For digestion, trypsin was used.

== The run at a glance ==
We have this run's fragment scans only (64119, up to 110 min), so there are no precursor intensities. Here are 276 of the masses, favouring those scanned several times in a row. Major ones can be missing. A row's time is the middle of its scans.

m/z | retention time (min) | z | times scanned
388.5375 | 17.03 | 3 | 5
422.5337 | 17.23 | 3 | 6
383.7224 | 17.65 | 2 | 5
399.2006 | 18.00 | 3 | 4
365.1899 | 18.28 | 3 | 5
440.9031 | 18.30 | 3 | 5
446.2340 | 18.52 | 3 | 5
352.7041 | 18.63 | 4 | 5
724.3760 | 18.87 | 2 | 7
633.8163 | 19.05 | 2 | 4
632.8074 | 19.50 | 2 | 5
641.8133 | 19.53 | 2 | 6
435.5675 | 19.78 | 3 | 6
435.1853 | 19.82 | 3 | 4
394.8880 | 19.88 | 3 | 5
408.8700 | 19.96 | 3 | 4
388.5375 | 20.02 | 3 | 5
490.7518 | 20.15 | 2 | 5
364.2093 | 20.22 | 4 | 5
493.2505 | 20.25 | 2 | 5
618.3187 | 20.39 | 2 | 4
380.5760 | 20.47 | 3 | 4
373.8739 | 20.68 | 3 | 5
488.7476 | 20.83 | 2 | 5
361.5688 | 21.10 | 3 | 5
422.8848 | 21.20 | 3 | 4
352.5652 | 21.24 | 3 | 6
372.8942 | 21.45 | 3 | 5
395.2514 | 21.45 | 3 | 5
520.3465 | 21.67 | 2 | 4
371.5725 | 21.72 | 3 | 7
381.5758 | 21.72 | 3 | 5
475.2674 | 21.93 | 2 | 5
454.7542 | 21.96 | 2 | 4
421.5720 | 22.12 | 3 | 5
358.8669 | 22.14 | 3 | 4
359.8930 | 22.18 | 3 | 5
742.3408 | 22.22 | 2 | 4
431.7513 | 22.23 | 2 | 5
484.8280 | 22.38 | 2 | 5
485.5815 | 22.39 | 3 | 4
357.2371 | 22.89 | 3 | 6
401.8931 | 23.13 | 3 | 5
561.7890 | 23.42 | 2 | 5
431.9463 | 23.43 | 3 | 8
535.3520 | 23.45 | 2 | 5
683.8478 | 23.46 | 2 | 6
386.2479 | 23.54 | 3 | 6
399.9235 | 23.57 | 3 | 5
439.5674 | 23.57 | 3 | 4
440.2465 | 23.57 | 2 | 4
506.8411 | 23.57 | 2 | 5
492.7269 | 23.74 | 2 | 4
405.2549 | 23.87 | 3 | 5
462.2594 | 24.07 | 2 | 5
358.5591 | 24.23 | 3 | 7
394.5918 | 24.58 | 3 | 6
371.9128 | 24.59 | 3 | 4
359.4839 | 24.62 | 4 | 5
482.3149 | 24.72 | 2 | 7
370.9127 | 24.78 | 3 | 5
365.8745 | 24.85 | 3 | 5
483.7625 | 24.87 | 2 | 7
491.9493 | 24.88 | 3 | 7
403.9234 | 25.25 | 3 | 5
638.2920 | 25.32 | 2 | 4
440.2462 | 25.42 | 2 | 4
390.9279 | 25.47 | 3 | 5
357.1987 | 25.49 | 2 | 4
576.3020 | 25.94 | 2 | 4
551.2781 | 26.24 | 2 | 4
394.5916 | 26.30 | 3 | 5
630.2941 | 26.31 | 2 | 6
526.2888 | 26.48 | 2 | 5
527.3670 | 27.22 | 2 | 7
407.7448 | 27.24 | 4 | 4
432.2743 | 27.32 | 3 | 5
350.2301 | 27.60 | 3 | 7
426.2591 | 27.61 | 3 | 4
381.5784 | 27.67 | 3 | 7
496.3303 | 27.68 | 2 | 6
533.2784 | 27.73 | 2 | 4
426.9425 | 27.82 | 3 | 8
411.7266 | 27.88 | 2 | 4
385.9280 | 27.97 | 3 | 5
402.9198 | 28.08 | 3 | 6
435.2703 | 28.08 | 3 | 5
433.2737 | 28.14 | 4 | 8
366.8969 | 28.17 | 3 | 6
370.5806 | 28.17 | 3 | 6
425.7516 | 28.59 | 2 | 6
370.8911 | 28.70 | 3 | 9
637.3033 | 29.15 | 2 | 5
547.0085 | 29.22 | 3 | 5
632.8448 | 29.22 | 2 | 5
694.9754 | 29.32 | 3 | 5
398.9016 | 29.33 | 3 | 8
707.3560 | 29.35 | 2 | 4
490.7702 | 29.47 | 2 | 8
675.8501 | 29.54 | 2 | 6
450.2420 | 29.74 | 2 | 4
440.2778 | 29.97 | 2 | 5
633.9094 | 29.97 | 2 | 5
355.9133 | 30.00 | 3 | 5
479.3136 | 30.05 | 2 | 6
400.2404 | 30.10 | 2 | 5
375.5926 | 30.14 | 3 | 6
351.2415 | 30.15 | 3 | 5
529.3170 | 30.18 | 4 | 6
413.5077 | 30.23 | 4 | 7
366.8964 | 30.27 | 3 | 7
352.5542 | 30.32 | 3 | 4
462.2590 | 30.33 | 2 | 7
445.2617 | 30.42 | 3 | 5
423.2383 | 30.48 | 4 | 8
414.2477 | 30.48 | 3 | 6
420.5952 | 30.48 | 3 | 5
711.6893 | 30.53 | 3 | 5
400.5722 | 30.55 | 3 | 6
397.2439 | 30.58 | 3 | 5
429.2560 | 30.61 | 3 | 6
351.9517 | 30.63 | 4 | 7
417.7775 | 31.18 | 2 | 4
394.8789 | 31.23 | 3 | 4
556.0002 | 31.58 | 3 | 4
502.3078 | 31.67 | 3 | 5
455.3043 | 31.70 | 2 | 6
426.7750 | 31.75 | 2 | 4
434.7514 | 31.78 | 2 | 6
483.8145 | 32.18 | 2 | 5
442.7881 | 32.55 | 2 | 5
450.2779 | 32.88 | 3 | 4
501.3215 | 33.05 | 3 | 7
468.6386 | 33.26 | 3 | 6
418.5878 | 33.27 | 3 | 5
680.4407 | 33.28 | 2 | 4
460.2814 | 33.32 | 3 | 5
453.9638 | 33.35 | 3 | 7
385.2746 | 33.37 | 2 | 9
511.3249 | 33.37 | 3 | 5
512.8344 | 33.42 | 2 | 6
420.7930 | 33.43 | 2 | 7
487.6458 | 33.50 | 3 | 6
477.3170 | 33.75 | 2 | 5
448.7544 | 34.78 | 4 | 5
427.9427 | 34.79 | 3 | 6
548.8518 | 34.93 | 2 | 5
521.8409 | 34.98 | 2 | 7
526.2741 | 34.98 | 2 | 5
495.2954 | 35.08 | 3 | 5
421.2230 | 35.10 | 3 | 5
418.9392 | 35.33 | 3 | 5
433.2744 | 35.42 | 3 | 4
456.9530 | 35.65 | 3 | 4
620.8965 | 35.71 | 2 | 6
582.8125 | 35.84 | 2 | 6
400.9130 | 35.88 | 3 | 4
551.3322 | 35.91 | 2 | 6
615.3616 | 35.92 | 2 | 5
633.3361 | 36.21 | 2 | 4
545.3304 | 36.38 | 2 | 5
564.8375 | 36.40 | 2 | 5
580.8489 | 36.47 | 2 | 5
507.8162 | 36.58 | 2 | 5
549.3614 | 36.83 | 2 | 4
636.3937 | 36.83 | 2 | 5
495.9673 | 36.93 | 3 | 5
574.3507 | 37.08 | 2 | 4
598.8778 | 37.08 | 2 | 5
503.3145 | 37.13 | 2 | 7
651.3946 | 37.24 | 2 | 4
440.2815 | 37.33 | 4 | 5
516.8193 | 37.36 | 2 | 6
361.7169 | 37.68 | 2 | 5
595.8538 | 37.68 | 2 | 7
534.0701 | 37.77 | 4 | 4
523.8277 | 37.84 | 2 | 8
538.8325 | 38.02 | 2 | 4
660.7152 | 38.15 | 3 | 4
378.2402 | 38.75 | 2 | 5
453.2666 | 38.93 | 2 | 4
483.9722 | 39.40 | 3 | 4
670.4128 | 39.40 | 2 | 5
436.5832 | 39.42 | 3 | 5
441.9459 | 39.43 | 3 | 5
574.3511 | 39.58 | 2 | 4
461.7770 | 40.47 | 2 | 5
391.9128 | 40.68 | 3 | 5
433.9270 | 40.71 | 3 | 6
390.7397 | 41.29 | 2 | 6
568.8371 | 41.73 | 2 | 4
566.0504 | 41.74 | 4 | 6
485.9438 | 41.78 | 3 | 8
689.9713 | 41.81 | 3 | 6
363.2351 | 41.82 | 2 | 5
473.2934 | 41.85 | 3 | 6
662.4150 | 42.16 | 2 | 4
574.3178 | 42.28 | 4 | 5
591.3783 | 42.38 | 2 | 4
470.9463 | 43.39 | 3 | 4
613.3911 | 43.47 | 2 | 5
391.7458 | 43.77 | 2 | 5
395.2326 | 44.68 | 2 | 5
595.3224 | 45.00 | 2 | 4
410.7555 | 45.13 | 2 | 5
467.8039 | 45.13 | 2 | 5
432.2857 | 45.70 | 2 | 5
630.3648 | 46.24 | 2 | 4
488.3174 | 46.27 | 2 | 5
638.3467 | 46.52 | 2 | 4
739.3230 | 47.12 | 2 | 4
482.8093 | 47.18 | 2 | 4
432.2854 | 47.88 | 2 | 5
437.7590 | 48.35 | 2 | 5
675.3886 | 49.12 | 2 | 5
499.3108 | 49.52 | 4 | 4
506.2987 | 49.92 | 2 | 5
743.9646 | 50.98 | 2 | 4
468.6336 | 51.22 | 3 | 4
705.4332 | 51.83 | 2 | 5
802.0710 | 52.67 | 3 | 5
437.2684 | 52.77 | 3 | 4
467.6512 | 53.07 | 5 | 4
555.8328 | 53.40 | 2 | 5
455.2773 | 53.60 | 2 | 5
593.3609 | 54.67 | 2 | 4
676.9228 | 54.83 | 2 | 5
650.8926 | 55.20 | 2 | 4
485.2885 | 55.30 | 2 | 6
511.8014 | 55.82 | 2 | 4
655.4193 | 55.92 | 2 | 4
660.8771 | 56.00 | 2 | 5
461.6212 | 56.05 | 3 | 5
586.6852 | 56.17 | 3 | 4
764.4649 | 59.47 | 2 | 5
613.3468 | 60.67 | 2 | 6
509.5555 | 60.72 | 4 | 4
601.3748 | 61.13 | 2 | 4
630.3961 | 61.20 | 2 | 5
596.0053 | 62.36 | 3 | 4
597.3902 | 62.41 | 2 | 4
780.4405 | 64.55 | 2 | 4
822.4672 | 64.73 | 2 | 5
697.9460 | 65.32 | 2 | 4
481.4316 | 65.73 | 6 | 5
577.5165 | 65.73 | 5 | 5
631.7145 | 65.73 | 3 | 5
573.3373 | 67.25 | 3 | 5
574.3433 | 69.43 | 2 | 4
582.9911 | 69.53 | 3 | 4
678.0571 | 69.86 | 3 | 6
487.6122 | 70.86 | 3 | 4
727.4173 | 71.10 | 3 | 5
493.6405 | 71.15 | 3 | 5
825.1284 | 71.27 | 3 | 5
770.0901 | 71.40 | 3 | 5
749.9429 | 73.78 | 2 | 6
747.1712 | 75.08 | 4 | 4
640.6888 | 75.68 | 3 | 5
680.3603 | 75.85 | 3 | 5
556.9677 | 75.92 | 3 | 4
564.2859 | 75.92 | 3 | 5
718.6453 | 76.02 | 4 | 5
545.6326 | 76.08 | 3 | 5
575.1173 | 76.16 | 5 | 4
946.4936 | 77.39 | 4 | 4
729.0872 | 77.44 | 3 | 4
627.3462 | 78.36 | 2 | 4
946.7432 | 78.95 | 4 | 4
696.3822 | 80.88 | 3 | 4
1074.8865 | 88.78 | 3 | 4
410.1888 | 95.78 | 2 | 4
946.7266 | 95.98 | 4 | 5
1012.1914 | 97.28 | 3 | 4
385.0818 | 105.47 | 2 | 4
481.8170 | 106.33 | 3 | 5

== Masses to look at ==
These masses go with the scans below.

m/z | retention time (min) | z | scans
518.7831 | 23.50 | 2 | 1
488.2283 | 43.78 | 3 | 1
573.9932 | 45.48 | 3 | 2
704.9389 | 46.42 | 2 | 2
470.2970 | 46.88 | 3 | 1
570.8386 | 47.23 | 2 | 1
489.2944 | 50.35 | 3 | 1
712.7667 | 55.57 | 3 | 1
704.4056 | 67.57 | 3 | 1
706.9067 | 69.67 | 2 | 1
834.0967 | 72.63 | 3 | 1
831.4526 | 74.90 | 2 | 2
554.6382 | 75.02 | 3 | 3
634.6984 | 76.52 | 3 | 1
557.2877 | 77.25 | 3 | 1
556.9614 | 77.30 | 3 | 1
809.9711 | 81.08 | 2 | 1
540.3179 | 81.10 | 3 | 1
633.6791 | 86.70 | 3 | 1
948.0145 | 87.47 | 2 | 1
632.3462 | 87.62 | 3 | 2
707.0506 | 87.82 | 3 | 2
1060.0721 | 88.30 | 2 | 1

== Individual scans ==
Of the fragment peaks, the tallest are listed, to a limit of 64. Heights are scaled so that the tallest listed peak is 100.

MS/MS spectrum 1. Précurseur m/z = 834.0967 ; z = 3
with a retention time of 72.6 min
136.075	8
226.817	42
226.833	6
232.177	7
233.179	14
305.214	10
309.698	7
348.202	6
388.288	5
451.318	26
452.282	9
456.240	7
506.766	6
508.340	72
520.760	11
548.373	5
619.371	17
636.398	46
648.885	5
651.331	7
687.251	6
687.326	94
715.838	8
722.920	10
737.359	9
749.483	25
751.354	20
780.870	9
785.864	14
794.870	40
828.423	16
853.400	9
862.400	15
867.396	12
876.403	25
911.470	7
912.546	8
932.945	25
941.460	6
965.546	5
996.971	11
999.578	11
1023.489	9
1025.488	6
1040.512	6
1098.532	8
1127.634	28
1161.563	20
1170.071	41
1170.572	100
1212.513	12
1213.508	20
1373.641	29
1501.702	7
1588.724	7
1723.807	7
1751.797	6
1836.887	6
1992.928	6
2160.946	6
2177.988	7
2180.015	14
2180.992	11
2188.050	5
Match: [TMTpro]-FMGRDEFADGASYLQGK[TMTpro]
Estimated probability: 99%
Peak labels:
* 136.075 = imm Y
* 305.214 = whole tag
* 451.318 = y1
* 452.282 = b1
* 456.240 = b5^2
* 508.340 = y2
* 520.760 = b6^2
* 619.371 = y3-NH3
* 636.398 = y3
* 687.326 = b9^2
* 715.838 = b10^2
* 749.483 = y4
* 751.354 = b11^2
* 785.864 = b12-H2O^2
* 794.870 = b12^2
* 828.423 = p-NH3^3
* 867.396 = b13-H2O^2
* 876.403 = b13^2
* 911.470 = b5
* 912.546 = y5
* 932.945 = b14^2
* 996.971 = b15^2
* 999.578 = y6
* 1023.489 = b6-NH3
* 1025.488 = b16^2
* 1040.512 = b6
* 1127.634 = y8
* 1373.641 = b9
* 1501.702 = b11
* 1588.724 = b12
* 1723.807 = a13
* 1751.797 = b13
* 1992.928 = b15

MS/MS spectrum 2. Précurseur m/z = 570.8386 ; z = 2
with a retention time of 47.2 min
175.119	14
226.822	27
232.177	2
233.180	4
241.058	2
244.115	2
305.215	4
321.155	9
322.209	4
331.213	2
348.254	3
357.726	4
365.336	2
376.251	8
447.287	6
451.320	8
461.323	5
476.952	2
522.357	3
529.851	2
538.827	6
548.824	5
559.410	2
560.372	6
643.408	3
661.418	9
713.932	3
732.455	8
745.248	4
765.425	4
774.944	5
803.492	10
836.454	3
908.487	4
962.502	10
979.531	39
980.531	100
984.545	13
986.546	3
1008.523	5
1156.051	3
Match: [TMTpro]-AAITAAYR
Estimated probability: 99%
Peak labels:
* 175.119 = y1
* 305.215 = whole tag
* 321.155 = y2-NH3
* 348.254 = a1
* 376.251 = b1
* 447.287 = b2
* 560.372 = b3
* 643.408 = b4-H2O
* 661.418 = b4
* 732.455 = b5
* 765.425 = y7
* 803.492 = b6

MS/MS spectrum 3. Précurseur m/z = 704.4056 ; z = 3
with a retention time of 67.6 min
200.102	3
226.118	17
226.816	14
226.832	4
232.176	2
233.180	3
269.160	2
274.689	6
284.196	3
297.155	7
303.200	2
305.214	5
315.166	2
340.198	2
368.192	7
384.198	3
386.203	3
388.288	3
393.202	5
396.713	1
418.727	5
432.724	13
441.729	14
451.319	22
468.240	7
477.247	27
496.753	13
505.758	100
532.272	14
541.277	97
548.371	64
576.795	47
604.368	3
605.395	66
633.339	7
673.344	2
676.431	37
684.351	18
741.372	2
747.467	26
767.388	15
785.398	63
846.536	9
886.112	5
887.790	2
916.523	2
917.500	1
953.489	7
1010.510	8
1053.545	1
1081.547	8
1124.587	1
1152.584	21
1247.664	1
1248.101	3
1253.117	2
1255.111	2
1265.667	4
Match: [TMTpro]-YTDTPAGAALVAAGPK[TMTpro]
Estimated probability: 99%
Peak labels:
* 200.102 = internal AGA
* 226.118 = internal PAG
* 274.689 = y2^2
* 284.196 = internal ALV
* 297.155 = internal PAGA
* 303.200 = y3^2
* 305.214 = whole tag
* 368.192 = internal PAGAA
* 451.319 = y1
* 548.371 = y2
* 605.395 = y3
* 676.431 = y4
* 684.351 = b3
* 747.467 = y5
* 767.388 = b4-H2O
* 785.398 = b4
* 846.536 = y6
* 953.489 = b6
* 1010.510 = b7
* 1053.545 = a8
* 1081.547 = b8
* 1124.587 = a9
* 1152.584 = b9
* 1247.664 = b10-H2O
* 1265.667 = b10

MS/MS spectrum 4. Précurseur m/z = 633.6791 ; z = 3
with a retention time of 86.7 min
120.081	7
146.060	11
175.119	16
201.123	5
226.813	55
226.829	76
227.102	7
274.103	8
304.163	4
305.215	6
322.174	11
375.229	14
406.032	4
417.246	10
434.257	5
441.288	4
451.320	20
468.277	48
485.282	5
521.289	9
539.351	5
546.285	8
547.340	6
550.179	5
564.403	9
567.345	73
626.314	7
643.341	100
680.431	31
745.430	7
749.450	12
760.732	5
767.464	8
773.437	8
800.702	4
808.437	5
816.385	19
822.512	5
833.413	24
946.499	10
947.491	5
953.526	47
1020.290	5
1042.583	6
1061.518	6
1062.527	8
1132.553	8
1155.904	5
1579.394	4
Match: [TMTpro]-YVLSADIW[Trp->Kynurenin]PELER
Estimated probability: 90%
Peak labels:
* 175.119 = y1
* 201.123 = internal LS
* 227.102 = internal PE
* 274.103 = internal SAD
* 304.163 = y2
* 305.215 = whole tag
* 322.174 = y5^2
* 417.246 = y3
* 468.277 = b1
* 539.351 = a2
* 546.285 = y4
* 567.345 = b2
* 626.314 = y5-NH3
* 643.341 = y5
* 680.431 = b3
* 749.450 = b4-H2O
* 767.464 = b4
* 816.385 = y6-NH3
* 833.413 = y6
* 946.499 = y7
* 953.526 = b6
* 1061.518 = y8
* 1062.527 = y8 isotope
* 1132.553 = y9

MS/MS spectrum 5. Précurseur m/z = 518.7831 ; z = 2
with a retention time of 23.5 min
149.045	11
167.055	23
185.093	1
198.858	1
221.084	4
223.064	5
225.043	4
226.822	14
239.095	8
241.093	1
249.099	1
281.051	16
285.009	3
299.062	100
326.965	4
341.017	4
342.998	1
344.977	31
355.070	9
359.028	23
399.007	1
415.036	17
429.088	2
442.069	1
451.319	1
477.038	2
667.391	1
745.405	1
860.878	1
Match: [Acetyl]-AANASEK[TMTpro]
Estimated probability: 35%
Peak labels:
* 185.093 = b2
* 451.319 = y1
* 667.391 = y3

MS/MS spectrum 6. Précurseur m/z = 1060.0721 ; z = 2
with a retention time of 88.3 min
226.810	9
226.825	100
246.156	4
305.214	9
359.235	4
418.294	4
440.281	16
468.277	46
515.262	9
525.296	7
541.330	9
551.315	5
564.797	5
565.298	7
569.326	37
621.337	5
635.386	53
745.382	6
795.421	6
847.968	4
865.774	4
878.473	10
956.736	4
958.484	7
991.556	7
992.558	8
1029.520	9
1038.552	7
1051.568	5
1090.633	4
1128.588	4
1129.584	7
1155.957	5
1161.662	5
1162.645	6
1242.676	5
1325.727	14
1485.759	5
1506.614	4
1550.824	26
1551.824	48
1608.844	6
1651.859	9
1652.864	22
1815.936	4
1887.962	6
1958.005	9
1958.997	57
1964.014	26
Match: [TMTpro]-YTPEYAVLAGDYLLAR
Estimated probability: 99%
Peak labels:
* 246.156 = y2
* 305.214 = whole tag
* 359.235 = y3
* 440.281 = a1
* 468.277 = b1
* 541.330 = a2
* 551.315 = b2-H2O
* 569.326 = b2
* 635.386 = y5
* 795.421 = b4
* 878.473 = y8
* 958.484 = b5
* 991.556 = y9
* 992.558 = y9 isotope
* 1029.520 = b6
* 1051.568 = p-NH3^2
* 1090.633 = y10
* 1128.588 = b7
* 1161.662 = y11
* 1550.824 = y14
* 1551.824 = y14 isotope
* 1651.859 = y15

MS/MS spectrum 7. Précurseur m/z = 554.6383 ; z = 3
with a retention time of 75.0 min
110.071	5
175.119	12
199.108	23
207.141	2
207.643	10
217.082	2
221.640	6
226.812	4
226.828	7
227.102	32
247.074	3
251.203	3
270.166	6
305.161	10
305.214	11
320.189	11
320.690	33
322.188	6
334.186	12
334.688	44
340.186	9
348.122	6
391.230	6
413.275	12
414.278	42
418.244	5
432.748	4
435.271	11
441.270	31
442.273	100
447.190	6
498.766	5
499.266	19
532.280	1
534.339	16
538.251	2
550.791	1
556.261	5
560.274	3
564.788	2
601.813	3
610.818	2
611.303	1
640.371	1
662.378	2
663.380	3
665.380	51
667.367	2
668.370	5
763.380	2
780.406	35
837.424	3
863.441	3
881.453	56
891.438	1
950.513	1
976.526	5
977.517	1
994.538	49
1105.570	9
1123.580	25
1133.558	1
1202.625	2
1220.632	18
Match: [TMTpro]-HPELTDMVIFR
Estimated probability: 99%
Peak labels:
* 110.071 = imm H
* 175.119 = y1
* 199.108 = internal PE-CO
* 217.082 = internal TD
* 221.640 = b1^2
* 227.102 = internal PE
* 247.074 = internal DM
* 270.166 = b2^2
* 305.161 = y2-NH3
* 305.214 = whole tag
* 322.188 = y2
* 334.688 = b3^2
* 340.186 = internal PEL
* 348.122 = internal TDM
* 391.230 = b4^2
* 414.278 = a1
* 418.244 = y3-NH3
* 432.748 = b5-H2O^2
* 435.271 = y3
* 442.273 = b1
* 447.190 = internal TDMV
* 499.266 = b6^2
* 534.339 = y4
* 556.261 = internal PELTD
* 564.788 = b7^2
* 601.813 = y10-H2O^2
* 610.818 = y10^2
* 640.371 = a3
* 665.380 = y5
* 668.370 = b3
* 763.380 = y6-NH3
* 780.406 = y6
* 863.441 = y7-H2O
* 881.453 = y7
* 976.526 = y8-H2O
* 977.517 = y8-NH3
* 994.538 = y8
* 1105.570 = y9-H2O
* 1123.580 = y9
* 1202.625 = y10-H2O
* 1220.632 = y10

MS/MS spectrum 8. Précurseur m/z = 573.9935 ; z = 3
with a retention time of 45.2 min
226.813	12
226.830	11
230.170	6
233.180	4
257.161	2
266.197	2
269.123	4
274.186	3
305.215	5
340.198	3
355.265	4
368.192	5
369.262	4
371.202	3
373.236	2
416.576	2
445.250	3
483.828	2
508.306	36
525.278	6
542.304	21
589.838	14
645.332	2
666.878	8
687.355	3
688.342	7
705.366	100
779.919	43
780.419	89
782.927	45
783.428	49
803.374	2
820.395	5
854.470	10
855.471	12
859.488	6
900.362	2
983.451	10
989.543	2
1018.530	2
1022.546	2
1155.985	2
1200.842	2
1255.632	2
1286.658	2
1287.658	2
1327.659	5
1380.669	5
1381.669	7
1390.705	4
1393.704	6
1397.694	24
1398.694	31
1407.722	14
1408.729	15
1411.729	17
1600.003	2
Match: [TMTpro]-K[TMTpro]YDYPGNVR
Estimated probability: 99%
Peak labels:
* 257.161 = y2-NH3
* 269.123 = internal PGN
* 274.186 = y2
* 305.215 = whole tag
* 368.192 = internal PGNV
* 369.262 = b1^2
* 371.202 = y3-NH3
* 445.250 = y4
* 508.306 = b3^2
* 525.278 = y5-NH3
* 542.304 = y5
* 589.838 = b4^2
* 666.878 = b6^2
* 688.342 = y6-NH3
* 705.366 = y6
* 803.374 = y7-NH3
* 820.395 = y7
* 983.451 = y8

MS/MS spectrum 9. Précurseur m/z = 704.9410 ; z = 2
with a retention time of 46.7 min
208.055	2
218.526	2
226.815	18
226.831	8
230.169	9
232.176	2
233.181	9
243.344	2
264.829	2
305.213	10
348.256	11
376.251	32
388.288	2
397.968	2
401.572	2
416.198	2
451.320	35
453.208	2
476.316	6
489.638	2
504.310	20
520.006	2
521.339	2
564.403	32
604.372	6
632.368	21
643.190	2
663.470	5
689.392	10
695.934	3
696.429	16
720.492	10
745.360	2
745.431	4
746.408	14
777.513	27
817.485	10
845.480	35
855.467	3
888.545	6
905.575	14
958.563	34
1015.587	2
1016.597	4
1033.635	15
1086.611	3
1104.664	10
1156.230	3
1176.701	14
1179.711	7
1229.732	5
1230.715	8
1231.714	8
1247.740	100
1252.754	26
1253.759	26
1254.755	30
Match: [TMTpro]-AQQGGVLK[TMTpro]
Estimated probability: 99%
Peak labels:
* 305.213 = whole tag
* 348.256 = a1
* 376.251 = b1
* 451.320 = y1
* 476.316 = a2
* 504.310 = b2
* 564.403 = y2
* 604.372 = a3
* 632.368 = b3
* 663.470 = y3
* 689.392 = b4
* 695.934 = p-H2O^2
* 696.429 = p-NH3^2
* 720.492 = y4
* 746.408 = b5
* 777.513 = y5
* 817.485 = a6
* 845.480 = b6
* 888.545 = y6-NH3
* 905.575 = y6
* 958.563 = b7
* 1016.597 = y7-NH3
* 1033.635 = y7

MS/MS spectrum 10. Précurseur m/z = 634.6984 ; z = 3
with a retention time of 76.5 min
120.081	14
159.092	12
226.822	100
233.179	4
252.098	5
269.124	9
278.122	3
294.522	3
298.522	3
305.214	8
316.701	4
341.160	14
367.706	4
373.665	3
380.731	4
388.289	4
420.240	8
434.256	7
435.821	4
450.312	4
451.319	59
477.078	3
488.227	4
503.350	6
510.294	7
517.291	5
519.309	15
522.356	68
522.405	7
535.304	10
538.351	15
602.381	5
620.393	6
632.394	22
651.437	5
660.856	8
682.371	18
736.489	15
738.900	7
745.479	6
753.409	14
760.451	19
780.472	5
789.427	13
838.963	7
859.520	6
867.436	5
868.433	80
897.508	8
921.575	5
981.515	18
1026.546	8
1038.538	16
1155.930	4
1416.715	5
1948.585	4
Match: [TMTpro]-ETFADIGQTLAK[TMTpro]
Estimated probability: 99%
Peak labels:
* 120.081 = imm F
* 305.214 = whole tag
* 434.256 = b1
* 451.319 = y1
* 517.291 = b2-H2O
* 522.356 = y2
* 535.304 = b2
* 682.371 = b3
* 736.489 = y4
* 753.409 = b4
* 868.433 = b5
* 921.575 = y6
* 981.515 = b6
* 1038.538 = b7

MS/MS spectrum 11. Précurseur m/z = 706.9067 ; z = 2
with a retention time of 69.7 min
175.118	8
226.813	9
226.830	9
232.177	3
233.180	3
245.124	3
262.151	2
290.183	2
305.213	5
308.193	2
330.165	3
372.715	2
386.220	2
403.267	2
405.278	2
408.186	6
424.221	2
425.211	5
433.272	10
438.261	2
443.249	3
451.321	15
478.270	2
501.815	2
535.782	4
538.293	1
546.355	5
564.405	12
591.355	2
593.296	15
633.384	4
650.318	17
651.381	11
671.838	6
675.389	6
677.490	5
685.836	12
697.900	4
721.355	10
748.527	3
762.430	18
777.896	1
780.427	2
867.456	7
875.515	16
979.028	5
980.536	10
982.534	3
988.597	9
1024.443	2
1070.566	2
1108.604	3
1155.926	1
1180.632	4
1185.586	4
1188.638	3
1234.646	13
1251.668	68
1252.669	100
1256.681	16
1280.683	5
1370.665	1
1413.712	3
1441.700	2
Match: [TMTpro]-QLSELIYSR
Estimated probability: 99%
Peak labels:
* 175.118 = y1
* 245.124 = y2-NH3
* 262.151 = y2
* 305.213 = whole tag
* 330.165 = internal LSE
* 405.278 = a1
* 408.186 = y3-NH3
* 425.211 = y3
* 433.272 = b1
* 443.249 = internal LSEL
* 538.293 = y4
* 546.355 = b2
* 633.384 = b3
* 651.381 = y5
* 697.900 = p-H2O^2
* 762.430 = b4
* 780.427 = y6
* 867.456 = y7
* 875.515 = b5
* 980.536 = y8
* 988.597 = b6
Probably mixed in: [TMTpro]-RFFAEDDNAAILK[TMTpro] [z=3] - y1 451.321, y2 564.405, y3 677.490, y4 748.527, b7 1185.586, b9 1370.665, b10 1441.700

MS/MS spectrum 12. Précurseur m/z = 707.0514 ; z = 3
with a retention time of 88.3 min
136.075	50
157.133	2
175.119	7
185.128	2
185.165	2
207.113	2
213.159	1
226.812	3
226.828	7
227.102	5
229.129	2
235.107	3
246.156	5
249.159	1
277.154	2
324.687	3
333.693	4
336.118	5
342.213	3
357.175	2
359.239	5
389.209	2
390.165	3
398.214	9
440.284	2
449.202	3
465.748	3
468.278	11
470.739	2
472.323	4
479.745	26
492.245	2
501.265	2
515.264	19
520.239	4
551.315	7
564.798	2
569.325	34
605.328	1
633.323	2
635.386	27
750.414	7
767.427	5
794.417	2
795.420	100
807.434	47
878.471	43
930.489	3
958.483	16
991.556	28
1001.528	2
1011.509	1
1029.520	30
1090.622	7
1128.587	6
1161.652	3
Same neutral mass as scan 6, in a different charge state and at about the same time. Shared peaks include that scan's b7, y2, y3, y5, y8, y9, y10 and y11.
Match: [TMTpro]-YTPEYAVLAGDYLLAR
Estimated probability: 99%
Peak labels:
* 136.075 = imm Y
* 157.133 = internal LA-CO
* 175.119 = y1
* 185.128 = internal LA
* 185.165 = internal VL-CO
* 207.113 = internal YA-CO
* 213.159 = internal VL
* 227.102 = internal PE
* 229.129 = y2-NH3
* 235.107 = internal YA
* 246.156 = y2
* 249.159 = internal YL-CO
* 277.154 = internal YL
* 336.118 = internal GDY
* 342.213 = y3-NH3
* 357.175 = internal LAGD
* 359.239 = y3
* 390.165 = internal PEY
* 440.284 = a1
* 449.202 = internal GDYL
* 468.278 = b1
* 472.323 = y4
* 551.315 = b2-H2O
* 569.325 = b2
* 635.386 = y5
* 750.414 = y6
* 767.427 = a4
* 795.420 = b4
* 807.434 = y7
* 878.471 = y8
* 930.489 = a5
* 958.483 = b5
* 991.556 = y9
* 1001.528 = a6
* 1011.509 = b6-H2O
* 1029.520 = b6
* 1090.622 = y10
* 1128.587 = b7
* 1161.652 = y11

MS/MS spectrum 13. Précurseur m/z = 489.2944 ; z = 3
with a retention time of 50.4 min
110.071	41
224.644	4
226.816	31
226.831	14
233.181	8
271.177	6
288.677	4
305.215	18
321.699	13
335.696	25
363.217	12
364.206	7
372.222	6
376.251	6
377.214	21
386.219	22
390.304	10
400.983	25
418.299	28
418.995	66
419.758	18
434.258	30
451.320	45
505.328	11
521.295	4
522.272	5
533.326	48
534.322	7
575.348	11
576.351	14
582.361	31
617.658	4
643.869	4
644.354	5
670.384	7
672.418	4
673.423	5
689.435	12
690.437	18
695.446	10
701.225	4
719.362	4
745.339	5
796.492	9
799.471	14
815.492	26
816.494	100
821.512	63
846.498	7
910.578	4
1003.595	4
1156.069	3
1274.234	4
Match: [TMTpro]-EVHTLMK[TMTpro]
Estimated probability: 99%
Peak labels:
* 110.071 = imm H
* 305.215 = whole tag
* 335.696 = b3^2
* 377.214 = b4-H2O^2
* 386.219 = b4^2
* 434.258 = b1
* 451.320 = y1
* 505.328 = a2
* 533.326 = b2
* 582.361 = y2
* 670.384 = b3
* 695.446 = y3
* 796.492 = y4

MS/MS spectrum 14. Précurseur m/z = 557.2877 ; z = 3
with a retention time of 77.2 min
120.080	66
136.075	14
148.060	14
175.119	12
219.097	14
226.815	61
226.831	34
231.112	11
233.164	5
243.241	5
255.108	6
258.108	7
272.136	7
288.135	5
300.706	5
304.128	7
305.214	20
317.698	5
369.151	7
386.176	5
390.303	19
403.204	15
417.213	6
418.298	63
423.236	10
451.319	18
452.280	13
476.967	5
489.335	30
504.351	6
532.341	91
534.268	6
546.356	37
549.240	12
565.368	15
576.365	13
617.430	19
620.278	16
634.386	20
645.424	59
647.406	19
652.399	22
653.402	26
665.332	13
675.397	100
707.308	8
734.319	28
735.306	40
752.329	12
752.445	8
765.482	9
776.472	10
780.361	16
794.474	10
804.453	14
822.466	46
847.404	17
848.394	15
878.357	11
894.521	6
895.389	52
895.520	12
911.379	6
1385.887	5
Match: unknown

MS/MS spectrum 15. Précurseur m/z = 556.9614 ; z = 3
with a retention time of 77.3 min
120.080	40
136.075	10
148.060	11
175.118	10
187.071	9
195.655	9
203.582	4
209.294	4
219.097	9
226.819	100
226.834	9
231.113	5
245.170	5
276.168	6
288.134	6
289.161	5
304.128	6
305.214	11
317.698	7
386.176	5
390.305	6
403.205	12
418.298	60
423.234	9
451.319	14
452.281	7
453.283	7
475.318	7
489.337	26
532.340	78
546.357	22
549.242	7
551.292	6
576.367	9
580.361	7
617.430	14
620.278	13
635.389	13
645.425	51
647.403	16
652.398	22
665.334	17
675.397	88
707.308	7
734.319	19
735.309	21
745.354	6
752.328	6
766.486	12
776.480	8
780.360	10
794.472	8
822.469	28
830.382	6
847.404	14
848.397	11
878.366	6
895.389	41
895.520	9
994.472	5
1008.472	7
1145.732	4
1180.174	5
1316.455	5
Match: [TMTpro]-LAGEFLD[Dehydrated]AYNNR
Estimated probability: 80%
Peak labels:
* 120.080 = imm F
* 136.075 = imm Y
* 175.118 = y1
* 289.161 = y2
* 305.214 = whole tag
* 386.176 = y3-NH3
* 390.305 = a1
* 403.205 = y3
* 418.298 = b1
* 489.337 = b2
* 546.357 = b3
* 549.242 = y4-NH3
* 620.278 = y5-NH3
* 647.403 = a4
* 675.397 = b4
* 734.319 = y6
* 794.472 = a5
* 822.469 = b5
* 830.382 = y7-NH3
* 847.404 = y7
* 994.472 = y8

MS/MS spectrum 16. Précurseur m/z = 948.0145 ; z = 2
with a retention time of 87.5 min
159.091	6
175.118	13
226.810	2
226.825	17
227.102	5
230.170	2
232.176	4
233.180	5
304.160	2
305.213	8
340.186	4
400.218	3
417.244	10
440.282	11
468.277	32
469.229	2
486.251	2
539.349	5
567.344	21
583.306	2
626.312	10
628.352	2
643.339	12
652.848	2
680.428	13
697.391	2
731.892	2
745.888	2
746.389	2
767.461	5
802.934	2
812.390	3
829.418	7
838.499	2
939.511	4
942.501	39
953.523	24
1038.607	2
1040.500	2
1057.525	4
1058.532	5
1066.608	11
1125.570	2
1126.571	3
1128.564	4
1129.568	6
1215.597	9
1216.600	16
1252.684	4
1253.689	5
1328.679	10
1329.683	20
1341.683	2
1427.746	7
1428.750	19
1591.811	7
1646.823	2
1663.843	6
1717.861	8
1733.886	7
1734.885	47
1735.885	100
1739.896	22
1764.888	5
Compared with scan 4, this peptide measures about 4.00 Da lighter. Shared peaks include scan 4's b2, b3, b4, b6, y1, y2, y3 and y5. Shifted by that mass: scan 4's y6 to 829.418, y7 to 942.501, y8 to 1057.525, y9 to 1128.564.
Match: [TMTpro]-YVLSADIWPELER
Estimated probability: 99%
Peak labels:
* 159.091 = imm W
* 175.118 = y1
* 227.102 = internal PE
* 304.160 = y2
* 305.213 = whole tag
* 340.186 = internal PEL
* 400.218 = y3-NH3
* 417.244 = y3
* 440.282 = a1
* 468.277 = b1
* 469.229 = internal PELE
* 539.349 = a2
* 567.344 = b2
* 626.312 = y5-NH3
* 643.339 = y5
* 680.428 = b3
* 767.461 = b4
* 812.390 = y6-NH3
* 829.418 = y6
* 838.499 = b5
* 942.501 = y7
* 953.523 = b6
* 1038.607 = a7
* 1040.500 = y8-NH3
* 1057.525 = y8
* 1058.532 = y8 isotope
* 1066.608 = b7
* 1128.564 = y9
* 1215.597 = y10
* 1252.684 = b8
* 1253.689 = b8 isotope
* 1328.679 = y11
* 1427.746 = y12

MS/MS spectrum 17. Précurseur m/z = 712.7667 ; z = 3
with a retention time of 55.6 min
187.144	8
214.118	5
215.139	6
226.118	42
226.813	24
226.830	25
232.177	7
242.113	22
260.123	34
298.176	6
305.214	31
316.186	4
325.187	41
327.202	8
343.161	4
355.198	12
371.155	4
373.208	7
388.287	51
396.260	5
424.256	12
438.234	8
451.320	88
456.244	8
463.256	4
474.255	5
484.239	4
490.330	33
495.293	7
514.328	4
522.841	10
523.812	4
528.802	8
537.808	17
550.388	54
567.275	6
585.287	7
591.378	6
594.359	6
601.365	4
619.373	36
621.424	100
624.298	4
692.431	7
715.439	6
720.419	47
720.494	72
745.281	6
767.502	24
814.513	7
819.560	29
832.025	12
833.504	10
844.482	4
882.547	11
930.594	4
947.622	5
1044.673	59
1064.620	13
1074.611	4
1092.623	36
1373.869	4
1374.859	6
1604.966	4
Match: TGTLTEGK[TMTpro]PQVVAVK[TMTpro]
Estimated probability: 99%
Peak labels:
* 187.144 = internal TL-CO
* 215.139 = internal TL
* 226.118 = internal PQ
* 242.113 = b3-H2O
* 260.123 = b3
* 298.176 = internal TLT-H2O
* 305.214 = whole tag
* 316.186 = internal TLT
* 325.187 = internal PQV
* 327.202 = internal QVV
* 355.198 = b4-H2O
* 373.208 = b4
* 424.256 = internal PQVV
* 451.320 = y1
* 456.244 = b5-H2O
* 474.255 = b5
* 490.330 = internal GK[TMTpro]
* 495.293 = internal PQVVA
* 514.328 = y7-NH3^2
* 522.841 = y7^2
* 537.808 = b8-H2O^2
* 550.388 = y2
* 585.287 = b6-H2O
* 594.359 = internal PQVVAV
* 601.365 = internal EGK[TMTpro]-H2O
* 619.373 = internal EGK[TMTpro]
* 621.424 = y3
* 715.439 = internal GK[TMTpro]PQ
* 720.419 = internal TEGK[TMTpro]
* 720.494 = y4
* 767.502 = y9^2
* 819.560 = y5
* 832.025 = y10^2
* 882.547 = y11^2
* 930.594 = y6-NH3
* 947.622 = y6
* 1044.673 = y7
* 1064.620 = a8
* 1074.611 = b8-H2O
* 1092.623 = b8

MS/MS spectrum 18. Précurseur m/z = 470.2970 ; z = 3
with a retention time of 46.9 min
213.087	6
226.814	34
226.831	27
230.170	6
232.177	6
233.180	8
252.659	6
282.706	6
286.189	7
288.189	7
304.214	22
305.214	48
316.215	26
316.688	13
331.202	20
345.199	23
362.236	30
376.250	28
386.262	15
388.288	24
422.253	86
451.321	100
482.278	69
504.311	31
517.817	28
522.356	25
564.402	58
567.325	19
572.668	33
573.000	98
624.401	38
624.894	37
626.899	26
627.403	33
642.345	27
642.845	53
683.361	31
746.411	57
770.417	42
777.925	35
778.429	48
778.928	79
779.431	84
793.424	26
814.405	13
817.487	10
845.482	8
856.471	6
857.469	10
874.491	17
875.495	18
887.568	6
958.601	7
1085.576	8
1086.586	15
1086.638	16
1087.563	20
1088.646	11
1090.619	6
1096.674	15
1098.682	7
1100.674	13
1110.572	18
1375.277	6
The same neutral mass as scan 9, at another charge and at about the same time. Shared peaks include that scan's b1, b2, b5, b6, y1 and y2.
Match: [TMTpro]-AQQGGVLK[TMTpro]
Estimated probability: 99%
Peak labels:
* 282.706 = y2^2
* 305.214 = whole tag
* 376.250 = b1
* 451.321 = y1
* 504.311 = b2
* 564.402 = y2
* 746.411 = b5
* 817.487 = a6
* 845.482 = b6

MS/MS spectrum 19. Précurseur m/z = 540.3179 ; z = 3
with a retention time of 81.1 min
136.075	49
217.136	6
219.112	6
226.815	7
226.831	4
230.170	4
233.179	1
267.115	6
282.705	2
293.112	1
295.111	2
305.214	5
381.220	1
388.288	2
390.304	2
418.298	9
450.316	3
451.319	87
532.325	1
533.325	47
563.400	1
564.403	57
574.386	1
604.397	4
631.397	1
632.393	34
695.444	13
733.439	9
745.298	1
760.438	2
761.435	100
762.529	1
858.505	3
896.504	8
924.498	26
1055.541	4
Match: [TMTpro]-LDVEYMIK[TMTpro]
Estimated probability: 99%
Peak labels:
* 136.075 = imm Y
* 267.115 = internal YM-CO
* 282.705 = y2^2
* 293.112 = internal EY
* 295.111 = internal YM
* 305.214 = whole tag
* 390.304 = a1
* 418.298 = b1
* 451.319 = y1
* 533.325 = b2
* 564.403 = y2
* 604.397 = a3
* 632.393 = b3
* 695.444 = y3
* 733.439 = a4
* 761.435 = b4
* 858.505 = y4
* 896.504 = a5
* 924.498 = b5
* 1055.541 = b6

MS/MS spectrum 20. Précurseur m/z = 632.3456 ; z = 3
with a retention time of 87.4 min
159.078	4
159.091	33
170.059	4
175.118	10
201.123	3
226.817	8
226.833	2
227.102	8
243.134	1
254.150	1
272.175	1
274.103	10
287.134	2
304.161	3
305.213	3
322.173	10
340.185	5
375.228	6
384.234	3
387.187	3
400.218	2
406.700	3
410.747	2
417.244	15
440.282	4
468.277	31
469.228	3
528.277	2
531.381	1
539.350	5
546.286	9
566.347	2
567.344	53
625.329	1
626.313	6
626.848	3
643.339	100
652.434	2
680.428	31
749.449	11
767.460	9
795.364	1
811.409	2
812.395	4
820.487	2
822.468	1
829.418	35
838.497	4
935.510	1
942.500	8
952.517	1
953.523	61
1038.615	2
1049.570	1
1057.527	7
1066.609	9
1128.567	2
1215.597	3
The same neutral mass as scan 16, at another charge and at about the same time. Recurring here: scan 16's y2, y3, y5, y6, y7, y8, y9 and y10.
Match: [TMTpro]-YVLSADIWPELER
Estimated probability: 99%
Peak labels:
* 159.078 = internal SA
* 159.091 = imm W
* 175.118 = y1
* 201.123 = internal LS
* 227.102 = internal PE
* 243.134 = internal EL
* 274.103 = internal SAD
* 287.134 = y2-NH3
* 304.161 = y2
* 305.213 = whole tag
* 322.173 = y5^2
* 340.185 = internal PEL
* 387.187 = internal LSAD
* 400.218 = y3-NH3
* 406.700 = y6-NH3^2
* 417.244 = y3
* 440.282 = a1
* 468.277 = b1
* 469.228 = internal PELE
* 528.277 = y4-H2O
* 539.350 = a2
* 546.286 = y4
* 567.344 = b2
* 625.329 = y5-H2O
* 626.313 = y5-NH3
* 643.339 = y5
* 652.434 = a3
* 680.428 = b3
* 749.449 = b4-H2O
* 767.460 = b4
* 811.409 = y6-H2O
* 812.395 = y6-NH3
* 820.487 = b5-H2O
* 829.418 = y6
* 838.497 = b5
* 935.510 = b6-H2O
* 942.500 = y7
* 953.523 = b6
* 1038.615 = a7
* 1057.527 = y8
* 1066.609 = b7
* 1128.567 = y9
* 1215.597 = y10

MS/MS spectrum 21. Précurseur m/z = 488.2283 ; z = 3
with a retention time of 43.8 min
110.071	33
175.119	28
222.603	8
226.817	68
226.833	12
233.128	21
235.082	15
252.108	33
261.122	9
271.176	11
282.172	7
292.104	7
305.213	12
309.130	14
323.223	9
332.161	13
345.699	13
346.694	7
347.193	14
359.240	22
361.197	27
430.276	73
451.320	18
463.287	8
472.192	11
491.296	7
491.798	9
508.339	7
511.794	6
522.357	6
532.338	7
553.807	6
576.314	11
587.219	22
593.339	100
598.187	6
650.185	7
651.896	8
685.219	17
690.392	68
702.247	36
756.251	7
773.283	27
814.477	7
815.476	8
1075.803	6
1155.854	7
Match: NHGYDDAPYAALR
Estimated probability: 99%
Peak labels:
* 110.071 = imm H
* 175.119 = y1
* 233.128 = internal PY-CO
* 235.082 = b2-NH3
* 252.108 = b2
* 261.122 = internal PY
* 271.176 = y2-NH3
* 292.104 = b3-NH3
* 309.130 = b3
* 332.161 = internal APY
* 345.699 = y6^2
* 359.240 = y3
* 430.276 = y4
* 472.192 = b4
* 576.314 = y5-NH3
* 587.219 = b5
* 593.339 = y5
* 685.219 = b6-NH3
* 690.392 = y6
* 702.247 = b6
* 756.251 = b7-NH3
* 773.283 = b7

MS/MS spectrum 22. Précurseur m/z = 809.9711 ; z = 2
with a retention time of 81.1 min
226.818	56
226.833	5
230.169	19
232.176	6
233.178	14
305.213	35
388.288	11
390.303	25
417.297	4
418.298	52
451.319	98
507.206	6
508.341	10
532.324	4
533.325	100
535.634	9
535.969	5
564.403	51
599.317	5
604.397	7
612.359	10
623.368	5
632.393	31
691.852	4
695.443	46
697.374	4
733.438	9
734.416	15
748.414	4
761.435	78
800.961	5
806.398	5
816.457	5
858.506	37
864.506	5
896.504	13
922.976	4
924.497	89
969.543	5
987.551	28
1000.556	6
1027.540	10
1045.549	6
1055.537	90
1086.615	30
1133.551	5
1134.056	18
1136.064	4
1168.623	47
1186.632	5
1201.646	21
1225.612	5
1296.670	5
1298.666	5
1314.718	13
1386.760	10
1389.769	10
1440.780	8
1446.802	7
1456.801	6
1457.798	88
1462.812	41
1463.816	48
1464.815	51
Same neutral mass as scan 19, at another charge and at about the same time. The peaks in common include that scan's b3, b4, b5, b6, y1, y2, y3 and y4.
Match: [TMTpro]-LDVEYMIK[TMTpro]
Estimated probability: 99%
Peak labels:
* 305.213 = whole tag
* 390.303 = a1
* 418.298 = b1
* 451.319 = y1
* 507.206 = internal DVEY
* 533.325 = b2
* 564.403 = y2
* 604.397 = a3
* 632.393 = b3
* 695.443 = y3
* 733.438 = a4
* 761.435 = b4
* 800.961 = p-H2O^2
* 858.506 = y4
* 896.504 = a5
* 924.497 = b5
* 969.543 = y5-H2O
* 987.551 = y5
* 1027.540 = a6
* 1055.537 = b6
* 1086.615 = y6
* 1168.623 = b7
* 1201.646 = y7

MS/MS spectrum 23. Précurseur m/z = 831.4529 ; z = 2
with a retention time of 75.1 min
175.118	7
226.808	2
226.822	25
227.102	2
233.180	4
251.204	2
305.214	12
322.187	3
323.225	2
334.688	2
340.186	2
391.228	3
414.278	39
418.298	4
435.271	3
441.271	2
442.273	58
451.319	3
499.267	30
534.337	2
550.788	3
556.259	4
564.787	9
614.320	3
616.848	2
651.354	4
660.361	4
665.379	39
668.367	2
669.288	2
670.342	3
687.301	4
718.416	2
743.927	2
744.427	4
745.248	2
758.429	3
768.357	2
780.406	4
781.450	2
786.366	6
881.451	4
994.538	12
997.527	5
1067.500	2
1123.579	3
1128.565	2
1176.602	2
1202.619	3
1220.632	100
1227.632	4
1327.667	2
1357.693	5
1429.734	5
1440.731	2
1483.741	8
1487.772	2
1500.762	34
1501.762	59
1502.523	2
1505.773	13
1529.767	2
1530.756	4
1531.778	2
The same neutral mass as scan 7, at another charge and at about the same time. Recurring here: that scan's y3, y4, y5, y6, y7, y8, y9 and y10.
Match: [TMTpro]-HPELTDMVIFR
Estimated probability: 99%
Peak labels:
* 175.118 = y1
* 227.102 = internal PE
* 305.214 = whole tag
* 322.187 = y2
* 340.186 = internal PEL
* 414.278 = a1
* 435.271 = y3
* 442.273 = b1
* 499.267 = b6^2
* 534.337 = y4
* 556.259 = internal PELTD
* 564.787 = b7^2
* 614.320 = b8^2
* 665.379 = y5
* 668.367 = b3
* 687.301 = internal PELTDM
* 780.406 = y6
* 781.450 = b4
* 881.451 = y7
* 994.538 = y8
* 997.527 = b6
* 1123.579 = y9
* 1128.565 = b7
* 1202.619 = y10-H2O
* 1220.632 = y10
* 1227.632 = b8

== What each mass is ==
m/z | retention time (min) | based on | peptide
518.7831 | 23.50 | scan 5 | [Acetyl]-AANASEK[TMTpro] (only a guess)
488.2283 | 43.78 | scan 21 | NHGYDDAPYAALR
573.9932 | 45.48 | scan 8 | [TMTpro]-K[TMTpro]YDYPGNVR
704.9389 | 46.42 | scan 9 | [TMTpro]-AQQGGVLK[TMTpro]
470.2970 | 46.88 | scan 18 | [TMTpro]-AQQGGVLK[TMTpro]
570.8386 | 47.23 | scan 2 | [TMTpro]-AAITAAYR
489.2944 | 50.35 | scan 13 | [TMTpro]-EVHTLMK[TMTpro]
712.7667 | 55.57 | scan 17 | TGTLTEGK[TMTpro]PQVVAVK[TMTpro]
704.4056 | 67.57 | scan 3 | [TMTpro]-YTDTPAGAALVAAGPK[TMTpro]
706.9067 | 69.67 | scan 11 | [TMTpro]-QLSELIYSR
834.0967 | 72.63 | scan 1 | [TMTpro]-FMGRDEFADGASYLQGK[TMTpro]
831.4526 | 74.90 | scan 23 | [TMTpro]-HPELTDMVIFR
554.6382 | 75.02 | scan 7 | [TMTpro]-HPELTDMVIFR
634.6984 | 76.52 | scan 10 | [TMTpro]-ETFADIGQTLAK[TMTpro]
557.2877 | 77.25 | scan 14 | not assigned
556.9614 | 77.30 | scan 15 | [TMTpro]-LAGEFLD[Dehydrated]AYNNR (uncertain)
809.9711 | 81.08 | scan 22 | [TMTpro]-LDVEYMIK[TMTpro]
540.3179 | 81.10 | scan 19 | [TMTpro]-LDVEYMIK[TMTpro]
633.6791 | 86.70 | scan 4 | [TMTpro]-YVLSADIW[Trp->Kynurenin]PELER
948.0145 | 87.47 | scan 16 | [TMTpro]-YVLSADIWPELER
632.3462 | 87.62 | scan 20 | [TMTpro]-YVLSADIWPELER
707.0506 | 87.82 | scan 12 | [TMTpro]-YTPEYAVLAGDYLLAR
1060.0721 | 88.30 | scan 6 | [TMTpro]-YTPEYAVLAGDYLLAR